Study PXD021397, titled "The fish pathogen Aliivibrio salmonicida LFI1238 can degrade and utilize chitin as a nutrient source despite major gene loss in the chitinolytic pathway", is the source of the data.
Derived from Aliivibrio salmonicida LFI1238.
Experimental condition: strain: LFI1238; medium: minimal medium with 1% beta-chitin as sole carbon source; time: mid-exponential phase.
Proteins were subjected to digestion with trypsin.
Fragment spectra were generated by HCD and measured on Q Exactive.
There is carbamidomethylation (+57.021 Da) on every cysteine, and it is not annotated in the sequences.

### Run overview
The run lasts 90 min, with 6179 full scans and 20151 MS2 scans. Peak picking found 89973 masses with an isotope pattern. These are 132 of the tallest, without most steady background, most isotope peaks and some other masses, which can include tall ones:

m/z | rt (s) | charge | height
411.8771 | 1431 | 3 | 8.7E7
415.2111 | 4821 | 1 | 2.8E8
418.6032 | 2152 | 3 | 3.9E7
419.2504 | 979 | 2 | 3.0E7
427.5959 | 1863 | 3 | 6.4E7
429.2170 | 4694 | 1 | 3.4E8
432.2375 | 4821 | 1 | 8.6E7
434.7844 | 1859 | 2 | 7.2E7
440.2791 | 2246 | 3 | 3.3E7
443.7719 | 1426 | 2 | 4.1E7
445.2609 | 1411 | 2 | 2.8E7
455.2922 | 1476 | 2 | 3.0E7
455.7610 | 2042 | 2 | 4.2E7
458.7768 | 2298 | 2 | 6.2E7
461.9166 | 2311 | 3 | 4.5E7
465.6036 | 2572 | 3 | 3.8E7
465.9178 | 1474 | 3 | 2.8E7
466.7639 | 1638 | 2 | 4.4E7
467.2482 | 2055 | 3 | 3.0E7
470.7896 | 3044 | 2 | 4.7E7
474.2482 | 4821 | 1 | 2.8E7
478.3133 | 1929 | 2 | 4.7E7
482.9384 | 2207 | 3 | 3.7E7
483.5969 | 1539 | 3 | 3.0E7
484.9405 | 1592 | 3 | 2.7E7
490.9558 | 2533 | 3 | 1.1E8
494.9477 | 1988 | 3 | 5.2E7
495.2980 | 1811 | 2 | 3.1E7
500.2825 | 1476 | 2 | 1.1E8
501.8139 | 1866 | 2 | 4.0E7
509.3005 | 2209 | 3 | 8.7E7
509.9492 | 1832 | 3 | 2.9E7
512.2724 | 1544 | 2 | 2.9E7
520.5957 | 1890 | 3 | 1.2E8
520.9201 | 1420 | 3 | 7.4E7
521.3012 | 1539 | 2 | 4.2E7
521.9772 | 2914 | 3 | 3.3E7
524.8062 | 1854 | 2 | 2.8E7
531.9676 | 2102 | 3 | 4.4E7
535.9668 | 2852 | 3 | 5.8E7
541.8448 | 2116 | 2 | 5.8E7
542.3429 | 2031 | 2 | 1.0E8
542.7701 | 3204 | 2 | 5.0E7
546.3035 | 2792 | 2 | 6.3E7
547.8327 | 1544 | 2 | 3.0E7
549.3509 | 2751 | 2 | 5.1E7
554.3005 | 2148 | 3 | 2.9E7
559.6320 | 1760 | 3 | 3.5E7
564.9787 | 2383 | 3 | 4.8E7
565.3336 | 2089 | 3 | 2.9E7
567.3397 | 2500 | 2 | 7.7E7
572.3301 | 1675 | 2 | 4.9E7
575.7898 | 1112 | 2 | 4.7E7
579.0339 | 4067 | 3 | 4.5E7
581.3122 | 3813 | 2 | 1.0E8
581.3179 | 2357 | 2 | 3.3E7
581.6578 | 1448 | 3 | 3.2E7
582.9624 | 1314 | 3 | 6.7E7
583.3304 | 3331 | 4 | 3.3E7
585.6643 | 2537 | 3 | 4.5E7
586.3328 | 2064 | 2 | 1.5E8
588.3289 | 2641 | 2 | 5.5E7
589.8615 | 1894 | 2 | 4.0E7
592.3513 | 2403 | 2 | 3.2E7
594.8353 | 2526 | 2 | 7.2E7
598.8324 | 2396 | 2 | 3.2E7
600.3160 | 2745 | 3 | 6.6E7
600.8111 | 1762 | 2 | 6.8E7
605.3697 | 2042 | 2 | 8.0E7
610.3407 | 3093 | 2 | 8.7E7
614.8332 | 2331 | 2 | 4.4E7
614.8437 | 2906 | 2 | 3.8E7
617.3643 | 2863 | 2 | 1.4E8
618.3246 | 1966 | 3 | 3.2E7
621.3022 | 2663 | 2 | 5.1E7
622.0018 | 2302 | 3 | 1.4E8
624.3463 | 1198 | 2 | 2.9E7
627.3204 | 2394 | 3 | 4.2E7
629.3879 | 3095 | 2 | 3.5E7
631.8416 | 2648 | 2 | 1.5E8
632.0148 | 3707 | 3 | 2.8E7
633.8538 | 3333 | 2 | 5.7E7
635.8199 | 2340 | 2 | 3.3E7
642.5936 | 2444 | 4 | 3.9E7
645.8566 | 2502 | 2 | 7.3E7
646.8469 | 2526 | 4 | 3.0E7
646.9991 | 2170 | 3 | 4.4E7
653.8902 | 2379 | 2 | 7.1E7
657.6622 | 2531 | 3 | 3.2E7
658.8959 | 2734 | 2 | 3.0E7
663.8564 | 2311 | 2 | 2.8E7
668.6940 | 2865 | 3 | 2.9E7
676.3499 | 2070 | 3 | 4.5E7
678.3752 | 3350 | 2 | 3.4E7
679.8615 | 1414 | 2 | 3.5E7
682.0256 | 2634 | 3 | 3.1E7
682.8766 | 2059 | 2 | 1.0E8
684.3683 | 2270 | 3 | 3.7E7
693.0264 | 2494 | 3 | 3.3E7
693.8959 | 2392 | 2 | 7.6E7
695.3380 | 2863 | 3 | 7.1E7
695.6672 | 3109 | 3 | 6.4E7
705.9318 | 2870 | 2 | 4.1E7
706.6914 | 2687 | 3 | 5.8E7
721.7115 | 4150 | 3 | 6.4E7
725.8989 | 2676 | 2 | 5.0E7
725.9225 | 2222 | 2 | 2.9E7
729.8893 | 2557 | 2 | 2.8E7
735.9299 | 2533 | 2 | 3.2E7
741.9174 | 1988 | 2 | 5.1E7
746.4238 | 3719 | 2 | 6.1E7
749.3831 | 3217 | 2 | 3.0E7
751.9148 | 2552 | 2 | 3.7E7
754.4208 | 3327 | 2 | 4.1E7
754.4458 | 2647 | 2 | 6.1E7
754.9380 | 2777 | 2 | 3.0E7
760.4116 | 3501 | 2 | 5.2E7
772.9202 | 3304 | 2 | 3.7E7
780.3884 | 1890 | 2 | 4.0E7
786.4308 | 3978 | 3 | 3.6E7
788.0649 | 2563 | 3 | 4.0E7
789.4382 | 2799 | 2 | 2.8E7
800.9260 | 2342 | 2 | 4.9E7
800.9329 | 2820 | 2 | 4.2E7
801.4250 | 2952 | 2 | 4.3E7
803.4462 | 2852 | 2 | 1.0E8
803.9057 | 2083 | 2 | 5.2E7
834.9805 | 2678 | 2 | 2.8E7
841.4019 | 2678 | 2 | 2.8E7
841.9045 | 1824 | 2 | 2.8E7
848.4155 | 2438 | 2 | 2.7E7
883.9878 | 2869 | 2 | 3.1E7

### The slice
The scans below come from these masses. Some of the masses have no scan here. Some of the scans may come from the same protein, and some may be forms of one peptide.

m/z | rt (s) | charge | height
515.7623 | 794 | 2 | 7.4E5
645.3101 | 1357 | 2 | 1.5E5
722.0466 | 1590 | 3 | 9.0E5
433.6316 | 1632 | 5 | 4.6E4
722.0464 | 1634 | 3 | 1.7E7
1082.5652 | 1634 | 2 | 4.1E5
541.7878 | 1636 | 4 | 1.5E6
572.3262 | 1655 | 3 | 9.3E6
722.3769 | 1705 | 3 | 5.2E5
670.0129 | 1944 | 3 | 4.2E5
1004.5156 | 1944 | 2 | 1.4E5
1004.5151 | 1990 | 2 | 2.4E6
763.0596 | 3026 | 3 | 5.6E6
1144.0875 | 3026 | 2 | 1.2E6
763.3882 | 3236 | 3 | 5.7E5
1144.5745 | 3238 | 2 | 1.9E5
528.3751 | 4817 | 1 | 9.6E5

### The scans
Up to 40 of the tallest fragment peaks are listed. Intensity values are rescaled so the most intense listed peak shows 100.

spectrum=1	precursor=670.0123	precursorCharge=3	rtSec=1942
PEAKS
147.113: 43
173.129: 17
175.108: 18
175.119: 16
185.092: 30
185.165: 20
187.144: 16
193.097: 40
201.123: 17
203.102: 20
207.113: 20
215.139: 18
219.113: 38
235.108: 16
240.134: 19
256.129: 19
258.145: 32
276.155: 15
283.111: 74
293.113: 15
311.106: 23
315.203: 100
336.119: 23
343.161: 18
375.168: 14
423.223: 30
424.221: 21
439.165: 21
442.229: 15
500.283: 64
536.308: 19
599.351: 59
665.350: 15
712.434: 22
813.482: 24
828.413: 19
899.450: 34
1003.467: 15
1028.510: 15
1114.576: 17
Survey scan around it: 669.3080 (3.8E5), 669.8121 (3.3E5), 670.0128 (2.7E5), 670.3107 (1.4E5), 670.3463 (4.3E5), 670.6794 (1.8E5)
Ranked matches:
* TTASVVAYTDGETLVGQPAK, 90%
From: Chaperone protein DnaK (dnaK, B6EKA1)
Marked peaks: 147.113 = y(1), 315.203 = y(3), 500.283 = y(5), 599.351 = y(6), 712.434 = y(7), 813.482 = y(8), 1114.576 = y(11), 203.102 = b(2), 201.123 = y(2)-NH3, 185.092 = b(2)-H2O, 256.129 = b(3)-H2O, 343.161 = b(4)-H2O, 442.229 = b(5)-H2O, 175.108 = a(2), 187.144 = TL-CO internal, 207.113 = AY-CO internal, 215.139 = TL internal, 235.108 = AY internal, 240.134 = ASV-H2O internal, 258.145 = ASV internal
Likely co-fragmented peptide: M[Oxidation]YQAYEIFEK, charge 2, m/z 669.31; its peaks: 276.155 = y(2), 311.106 = b(2), 423.223 = y(3), 439.165 = b(3), 536.308 = y(4), 665.350 = y(5), 828.413 = y(6), 899.450 = y(7)

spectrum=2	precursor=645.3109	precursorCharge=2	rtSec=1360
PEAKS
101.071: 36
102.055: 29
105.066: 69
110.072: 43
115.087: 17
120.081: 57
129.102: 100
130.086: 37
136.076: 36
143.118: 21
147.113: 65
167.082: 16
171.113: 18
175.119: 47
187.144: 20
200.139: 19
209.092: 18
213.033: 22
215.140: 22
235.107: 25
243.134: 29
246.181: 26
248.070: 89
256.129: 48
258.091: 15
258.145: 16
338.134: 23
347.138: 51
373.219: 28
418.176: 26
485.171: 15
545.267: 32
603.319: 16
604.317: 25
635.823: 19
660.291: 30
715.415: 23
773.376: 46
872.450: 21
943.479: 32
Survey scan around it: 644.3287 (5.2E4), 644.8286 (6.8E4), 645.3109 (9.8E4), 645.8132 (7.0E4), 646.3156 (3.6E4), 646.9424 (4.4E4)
Ranked matches:
* SCVAVLDGDTPR, 99%
From: Chaperone protein DnaK (dnaK, B6EKA1)
Marked peaks: 175.119 = y(1), 373.219 = y(3), 545.267 = y(5), 660.291 = y(6), 773.376 = y(7), 872.450 = y(8), 943.479 = y(9), 248.070 = b(2), 347.138 = b(3), 418.176 = b(4)

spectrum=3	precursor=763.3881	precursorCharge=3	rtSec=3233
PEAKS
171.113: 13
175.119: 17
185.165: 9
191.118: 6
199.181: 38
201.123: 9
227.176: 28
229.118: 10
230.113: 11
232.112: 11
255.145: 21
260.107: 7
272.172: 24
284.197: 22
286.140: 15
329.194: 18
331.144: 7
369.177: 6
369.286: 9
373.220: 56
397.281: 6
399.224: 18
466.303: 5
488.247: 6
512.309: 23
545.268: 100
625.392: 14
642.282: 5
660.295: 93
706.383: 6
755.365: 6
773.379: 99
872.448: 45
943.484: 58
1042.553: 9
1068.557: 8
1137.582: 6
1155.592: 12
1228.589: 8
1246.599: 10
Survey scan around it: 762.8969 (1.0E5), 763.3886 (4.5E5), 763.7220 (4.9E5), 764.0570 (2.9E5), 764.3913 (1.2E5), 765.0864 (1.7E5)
Against scan 2, the neutral mass is about 998.54 Da heavier. The peaks in common include that scan's y(1), y(3), y(5), y(6), y(7), y(8) and y(9). Moved by the same mass: that scan's b(2) to 1246.599 (b(12) here).
Ranked matches:
* IIGIDLGTTN[Deamidated]SCVAVLDGDTPR, 90%
From: Chaperone protein DnaK (dnaK, B6EKA1)
Marked peaks: 175.119 = y(1), 272.172 = y(2), 373.220 = y(3), 488.247 = y(4), 545.268 = y(5), 660.295 = y(6), 773.379 = y(7), 872.448 = y(8), 943.484 = y(9), 1042.553 = y(10), 227.176 = b(2), 284.197 = b(3), 397.281 = b(4), 512.309 = b(5), 625.392 = b(6), 1246.599 = b(12), 255.145 = y(2)-NH3, 642.282 = y(6)-H2O, 755.365 = y(7)-H2O, 1068.557 = b(11)-H2O, 1228.589 = b(12)-H2O, 199.181 = a(2), 369.286 = a(4), 171.113 = IG internal, 201.123 = ID-CO internal, 229.118 = ID internal, 232.112 = CV-CO internal, 260.107 = CV internal, 286.140 = GID internal, 331.144 = CVA internal, 399.224 = IGID internal

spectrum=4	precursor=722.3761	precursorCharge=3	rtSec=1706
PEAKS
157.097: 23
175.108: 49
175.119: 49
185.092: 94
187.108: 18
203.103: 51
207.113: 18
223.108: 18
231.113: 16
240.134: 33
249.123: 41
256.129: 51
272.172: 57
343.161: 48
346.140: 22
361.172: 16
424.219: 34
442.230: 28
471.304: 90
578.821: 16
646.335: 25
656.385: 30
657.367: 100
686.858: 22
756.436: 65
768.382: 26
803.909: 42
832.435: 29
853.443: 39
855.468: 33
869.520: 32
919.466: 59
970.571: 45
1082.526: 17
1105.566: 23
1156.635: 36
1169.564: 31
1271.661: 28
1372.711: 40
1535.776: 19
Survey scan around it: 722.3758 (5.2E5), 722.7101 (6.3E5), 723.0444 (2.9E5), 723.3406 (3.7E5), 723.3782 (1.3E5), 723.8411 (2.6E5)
Relative to scan 1, the neutral mass is about 157.09 Da heavier. Shared peaks include that scan's b(2). Shifted by that mass: scan 1's y(5) to 657.367 (y(6) here), y(6) to 756.436 (y(7) here), y(7) to 869.520 (y(8) here), y(8) to 970.571 (y(9) here), y(11) to 1271.661 (y(12) here).
Ranked matches:
* TTASVVAYTDGETLVGQ[Deamidated]PAKR, 95%
From: Chaperone protein DnaK (dnaK, B6EKA1)
Marked peaks: 175.119 = y(1), 471.304 = y(4), 657.367 = y(6), 756.436 = y(7), 869.520 = y(8), 970.571 = y(9), 1156.635 = y(11), 578.821 = y(11)++, 1271.661 = y(12), 1372.711 = y(13), 686.858 = y(13)++, 1535.776 = y(14), 803.909 = y(15)++, 853.443 = y(16)++, 203.103 = b(2), 361.172 = b(4), 185.092 = b(2)-H2O, 256.129 = b(3)-H2O, 343.161 = b(4)-H2O, 442.230 = b(5)-H2O, 175.108 = a(2), 157.097 = VG internal, 187.108 = SV internal

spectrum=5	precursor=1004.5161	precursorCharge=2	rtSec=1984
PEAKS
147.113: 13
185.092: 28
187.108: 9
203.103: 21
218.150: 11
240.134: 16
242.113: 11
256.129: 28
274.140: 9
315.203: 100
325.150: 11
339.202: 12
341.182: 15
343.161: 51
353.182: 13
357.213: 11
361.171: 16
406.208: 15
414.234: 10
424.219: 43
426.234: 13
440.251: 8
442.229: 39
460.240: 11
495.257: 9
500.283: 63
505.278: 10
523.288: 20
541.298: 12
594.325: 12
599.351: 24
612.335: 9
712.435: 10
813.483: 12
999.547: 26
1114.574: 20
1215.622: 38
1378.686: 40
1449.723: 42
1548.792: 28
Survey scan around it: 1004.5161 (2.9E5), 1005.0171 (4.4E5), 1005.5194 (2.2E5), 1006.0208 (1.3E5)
Same neutral mass as scan 1, in a different charge state. Recurring here: scan 1's b(2), y(1), y(3), y(5), y(6), y(7), y(8) and y(11).
Ranked matches:
* TTASVVAYTDGETLVGQPAK, 99%
From: Chaperone protein DnaK (dnaK, B6EKA1)
Marked peaks: 147.113 = y(1), 218.150 = y(2), 315.203 = y(3), 500.283 = y(5), 599.351 = y(6), 712.435 = y(7), 813.483 = y(8), 999.547 = y(10), 1114.574 = y(11), 1215.622 = y(12), 1378.686 = y(13), 1449.723 = y(14), 1548.792 = y(15), 203.103 = b(2), 274.140 = b(3), 361.171 = b(4), 460.240 = b(5), 426.234 = y(4)-NH3, 185.092 = b(2)-H2O, 256.129 = b(3)-H2O, 343.161 = b(4)-H2O, 442.229 = b(5)-H2O, 541.298 = b(6)-H2O, 612.335 = b(7)-H2O, 187.108 = SV internal, 357.213 = ASVV internal

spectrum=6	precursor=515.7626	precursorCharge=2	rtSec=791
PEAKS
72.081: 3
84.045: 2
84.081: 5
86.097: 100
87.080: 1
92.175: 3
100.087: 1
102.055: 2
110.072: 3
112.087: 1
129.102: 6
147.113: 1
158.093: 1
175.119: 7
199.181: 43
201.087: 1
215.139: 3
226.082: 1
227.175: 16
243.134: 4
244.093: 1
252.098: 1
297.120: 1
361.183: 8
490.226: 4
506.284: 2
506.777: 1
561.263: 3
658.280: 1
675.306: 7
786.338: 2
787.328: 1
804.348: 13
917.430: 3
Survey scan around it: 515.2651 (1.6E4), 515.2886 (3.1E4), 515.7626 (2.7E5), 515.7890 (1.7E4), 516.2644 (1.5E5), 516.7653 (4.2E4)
Ranked matches:
* ILENAEGER, 99%
From: Chaperone protein DnaK (dnaK, B6EKA1)
Marked peaks: 175.119 = y(1), 361.183 = y(3), 490.226 = y(4), 561.263 = y(5), 675.306 = y(6), 804.348 = y(7), 917.430 = y(8), 227.175 = b(2), 158.093 = y(1)-NH3, 658.280 = y(6)-NH3, 786.338 = y(7)-H2O, 787.328 = y(7)-NH3, 199.181 = a(2), 201.087 = AE internal, 215.139 = LE-CO internal, 226.082 = EN-H2O internal, 243.134 = LE internal, 244.093 = EN internal, 84.045 = imm. E-H2O, 86.097 = imm. L/I, 102.055 = imm. E, 112.087 = imm. R-NH3

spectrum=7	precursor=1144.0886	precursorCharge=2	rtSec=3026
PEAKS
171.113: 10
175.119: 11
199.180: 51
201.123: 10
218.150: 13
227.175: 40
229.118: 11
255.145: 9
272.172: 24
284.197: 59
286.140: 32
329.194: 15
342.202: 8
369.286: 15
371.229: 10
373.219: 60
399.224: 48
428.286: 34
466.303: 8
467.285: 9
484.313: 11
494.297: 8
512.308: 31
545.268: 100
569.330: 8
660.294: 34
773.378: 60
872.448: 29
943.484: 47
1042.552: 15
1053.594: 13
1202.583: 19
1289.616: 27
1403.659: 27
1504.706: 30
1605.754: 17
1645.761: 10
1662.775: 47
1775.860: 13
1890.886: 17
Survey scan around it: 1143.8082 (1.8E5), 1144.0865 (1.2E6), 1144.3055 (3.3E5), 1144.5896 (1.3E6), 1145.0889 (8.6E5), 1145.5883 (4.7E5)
Compared with scan 3, this peptide measures about 0.98 Da lighter. The peaks in common include that scan's y(2), y(3), y(5), y(6), y(7), y(8), y(9) and y(10).
Ranked matches:
* IIGIDLGTTNSCVAVLDGDTPR, 99%
From: Chaperone protein DnaK (dnaK, B6EKA1)
Marked peaks: 175.119 = y(1), 272.172 = y(2), 373.219 = y(3), 545.268 = y(5), 660.294 = y(6), 773.378 = y(7), 872.448 = y(8), 943.484 = y(9), 1042.552 = y(10), 1202.583 = y(11), 1289.616 = y(12), 1403.659 = y(13), 1504.706 = y(14), 1605.754 = y(15), 1662.775 = y(16), 1775.860 = y(17), 1890.886 = y(18), 227.175 = b(2), 284.197 = b(3), 512.308 = b(5), 255.145 = y(2)-NH3, 1645.761 = y(16)-NH3, 494.297 = b(5)-H2O, 199.180 = a(2), 484.313 = a(5), 171.113 = IG internal, 201.123 = ID-CO internal, 229.118 = ID internal, 286.140 = GID internal, 342.202 = IDL internal, 399.224 = IGID internal

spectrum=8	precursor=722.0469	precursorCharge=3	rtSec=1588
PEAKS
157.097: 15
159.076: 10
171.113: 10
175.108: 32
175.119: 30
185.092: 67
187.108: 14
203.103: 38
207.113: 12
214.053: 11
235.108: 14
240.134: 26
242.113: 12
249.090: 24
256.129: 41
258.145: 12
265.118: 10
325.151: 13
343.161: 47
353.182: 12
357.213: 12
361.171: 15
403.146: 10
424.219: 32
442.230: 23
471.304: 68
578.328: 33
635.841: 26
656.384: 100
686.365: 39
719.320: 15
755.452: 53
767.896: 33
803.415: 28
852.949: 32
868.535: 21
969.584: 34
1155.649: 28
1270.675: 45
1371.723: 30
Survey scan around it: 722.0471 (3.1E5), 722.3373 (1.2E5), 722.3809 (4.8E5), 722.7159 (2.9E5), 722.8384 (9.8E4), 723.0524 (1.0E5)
Compared with scan 4, this peptide measures about 0.99 Da lighter. Shared peaks include scan 4's b(2), b(4), y(1) and y(4). Shifted by that mass: scan 4's y(6) to 656.384, y(7) to 755.452, y(8) to 868.535, y(9) to 969.584, y(11) to 1155.649.
Ranked matches:
* TTASVVAYTDGETLVGQPAKR, 99%
From: Chaperone protein DnaK (dnaK, B6EKA1)
Marked peaks: 175.119 = y(1), 471.304 = y(4), 656.384 = y(6), 755.452 = y(7), 868.535 = y(8), 969.584 = y(9), 1155.649 = y(11), 578.328 = y(11)++, 1270.675 = y(12), 635.841 = y(12)++, 1371.723 = y(13), 686.365 = y(13)++, 767.896 = y(14)++, 803.415 = y(15)++, 852.949 = y(16)++, 203.103 = b(2), 361.171 = b(4), 185.092 = b(2)-H2O, 256.129 = b(3)-H2O, 343.161 = b(4)-H2O, 442.230 = b(5)-H2O, 175.108 = a(2), 157.097 = VG internal, 159.076 = AS internal, 171.113 = VA internal, 187.108 = SV internal, 207.113 = AY-CO internal, 235.108 = AY internal, 240.134 = ASV-H2O internal, 258.145 = ASV internal, 265.118 = YT internal, 357.213 = ASVV internal, 403.146 = TDGE internal

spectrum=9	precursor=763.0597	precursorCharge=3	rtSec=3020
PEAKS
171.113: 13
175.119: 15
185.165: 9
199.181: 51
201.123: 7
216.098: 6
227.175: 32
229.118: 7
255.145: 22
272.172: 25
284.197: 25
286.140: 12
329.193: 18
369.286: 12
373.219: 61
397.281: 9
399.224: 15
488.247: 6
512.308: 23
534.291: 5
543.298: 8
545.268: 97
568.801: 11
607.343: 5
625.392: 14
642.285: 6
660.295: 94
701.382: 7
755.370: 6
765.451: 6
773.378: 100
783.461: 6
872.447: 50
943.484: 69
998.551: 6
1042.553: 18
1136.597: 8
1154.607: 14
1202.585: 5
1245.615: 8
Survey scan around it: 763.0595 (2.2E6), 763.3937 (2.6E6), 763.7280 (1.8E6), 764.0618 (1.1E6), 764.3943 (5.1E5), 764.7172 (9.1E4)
The same neutral mass as scan 7, in a different charge state and at about the same time. The peaks in common include scan 7's y(3), y(5), y(6), y(7), y(8), y(9), y(10) and y(11).
Ranked matches:
* IIGIDLGTTNSCVAVLDGDTPR, 99%
From: Chaperone protein DnaK (dnaK, B6EKA1)
Marked peaks: 175.119 = y(1), 272.172 = y(2), 373.219 = y(3), 488.247 = y(4), 545.268 = y(5), 660.295 = y(6), 773.378 = y(7), 872.447 = y(8), 943.484 = y(9), 1042.553 = y(10), 1202.585 = y(11), 227.175 = b(2), 284.197 = b(3), 397.281 = b(4), 512.308 = b(5), 625.392 = b(6), 783.461 = b(8), 998.551 = b(10), 1245.615 = b(12), 255.145 = y(2)-NH3, 642.285 = y(6)-H2O, 755.370 = y(7)-H2O, 765.451 = b(8)-H2O, 199.181 = a(2), 369.286 = a(4), 171.113 = IG internal, 201.123 = ID-CO internal, 216.098 = TN internal, 229.118 = ID internal, 286.140 = GID internal, 399.224 = IGID internal

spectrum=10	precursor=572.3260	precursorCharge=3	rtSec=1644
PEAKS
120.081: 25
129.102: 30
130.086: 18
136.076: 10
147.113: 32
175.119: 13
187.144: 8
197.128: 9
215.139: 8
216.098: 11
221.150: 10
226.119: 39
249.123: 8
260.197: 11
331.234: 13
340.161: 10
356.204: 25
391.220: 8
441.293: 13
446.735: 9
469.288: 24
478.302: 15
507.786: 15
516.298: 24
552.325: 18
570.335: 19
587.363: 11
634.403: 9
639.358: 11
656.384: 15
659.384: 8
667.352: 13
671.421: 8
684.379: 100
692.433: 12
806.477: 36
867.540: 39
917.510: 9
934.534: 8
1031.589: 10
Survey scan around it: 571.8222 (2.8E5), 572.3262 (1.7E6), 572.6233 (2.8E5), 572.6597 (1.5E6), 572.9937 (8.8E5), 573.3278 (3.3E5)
Ranked matches:
* RQAITNPQNTLFAIK, 99%
From: Chaperone protein DnaK (dnaK, B6EKA1)
Marked peaks: 147.113 = y(1), 260.197 = y(2), 331.234 = y(3), 478.302 = y(4), 692.433 = y(6), 806.477 = y(7), 934.534 = y(8), 1031.589 = y(9), 516.298 = y(9)++, 356.204 = b(3), 469.288 = b(4), 570.335 = b(5), 684.379 = b(6), 391.220 = b(7)++, 129.102 = y(1)-H2O, 130.086 = y(1)-NH3, 917.510 = y(8)-NH3, 507.786 = y(9)-NH3++, 552.325 = b(5)-H2O, 667.352 = b(6)-NH3, 446.735 = b(8)-NH3++, 441.293 = a(4), 656.384 = a(6), 187.144 = IT-CO internal, 197.128 = IT-H2O internal, 215.139 = IT internal, 216.098 = TN internal, 226.119 = PQ internal, 340.161 = NPQ internal, 120.081 = imm. F

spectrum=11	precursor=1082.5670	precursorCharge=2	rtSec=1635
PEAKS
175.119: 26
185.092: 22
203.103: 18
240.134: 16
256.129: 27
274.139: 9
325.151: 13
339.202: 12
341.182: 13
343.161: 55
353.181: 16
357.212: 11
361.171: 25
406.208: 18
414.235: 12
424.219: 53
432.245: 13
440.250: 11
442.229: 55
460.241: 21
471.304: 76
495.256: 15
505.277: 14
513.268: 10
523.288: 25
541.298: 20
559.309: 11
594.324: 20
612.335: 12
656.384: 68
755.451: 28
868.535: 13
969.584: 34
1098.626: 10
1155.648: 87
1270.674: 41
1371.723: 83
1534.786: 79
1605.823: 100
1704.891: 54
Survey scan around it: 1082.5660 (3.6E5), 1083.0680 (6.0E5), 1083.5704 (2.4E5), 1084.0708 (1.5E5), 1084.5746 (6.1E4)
The same neutral mass as scan 8, at another charge. The peaks in common include that scan's y(4), y(6), y(7), y(8), y(9), y(11), y(12) and y(13).
Ranked matches:
* TTASVVAYTDGETLVGQPAKR, 99%
From: Chaperone protein DnaK (dnaK, B6EKA1)
Marked peaks: 175.119 = y(1), 471.304 = y(4), 656.384 = y(6), 755.451 = y(7), 868.535 = y(8), 969.584 = y(9), 1098.626 = y(10), 1155.648 = y(11), 1270.674 = y(12), 1371.723 = y(13), 1534.786 = y(14), 1605.823 = y(15), 1704.891 = y(16), 203.103 = b(2), 274.139 = b(3), 361.171 = b(4), 460.241 = b(5), 559.309 = b(6), 185.092 = b(2)-H2O, 256.129 = b(3)-H2O, 343.161 = b(4)-H2O, 442.229 = b(5)-H2O, 541.298 = b(6)-H2O, 612.335 = b(7)-H2O, 432.245 = a(5), 357.212 = ASVV internal

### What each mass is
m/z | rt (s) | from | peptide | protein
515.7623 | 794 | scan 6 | ILENAEGER | dnaK
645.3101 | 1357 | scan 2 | SCVAVLDGDTPR | dnaK
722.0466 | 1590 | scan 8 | TTASVVAYTDGETLVGQPAKR | dnaK
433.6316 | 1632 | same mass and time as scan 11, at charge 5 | TTASVVAYTDGETLVGQPAKR | dnaK
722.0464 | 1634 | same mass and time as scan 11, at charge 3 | TTASVVAYTDGETLVGQPAKR | dnaK
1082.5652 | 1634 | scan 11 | TTASVVAYTDGETLVGQPAKR | dnaK
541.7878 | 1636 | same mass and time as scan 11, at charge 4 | TTASVVAYTDGETLVGQPAKR | dnaK
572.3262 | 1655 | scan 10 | RQAITNPQNTLFAIK | dnaK
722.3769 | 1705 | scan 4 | TTASVVAYTDGETLVGQ[Deamidated]PAKR | dnaK
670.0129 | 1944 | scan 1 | TTASVVAYTDGETLVGQPAK | dnaK
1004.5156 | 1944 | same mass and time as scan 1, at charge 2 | TTASVVAYTDGETLVGQPAK | dnaK
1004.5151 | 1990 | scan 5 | TTASVVAYTDGETLVGQPAK | dnaK
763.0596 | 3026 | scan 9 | IIGIDLGTTNSCVAVLDGDTPR | dnaK
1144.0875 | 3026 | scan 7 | IIGIDLGTTNSCVAVLDGDTPR | dnaK
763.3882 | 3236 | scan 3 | IIGIDLGTTN[Deamidated]SCVAVLDGDTPR | dnaK
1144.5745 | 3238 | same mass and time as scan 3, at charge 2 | IIGIDLGTTN[Deamidated]SCVAVLDGDTPR | dnaK
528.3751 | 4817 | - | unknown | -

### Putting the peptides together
- Scans 1, 2, 3, 4, 5, 6, 7, 8, 9, 10 and 11: 6 peptides of Chaperone protein DnaK (dnaK, B6EKA1). These scans cover residues 4-69 of its 633 residues.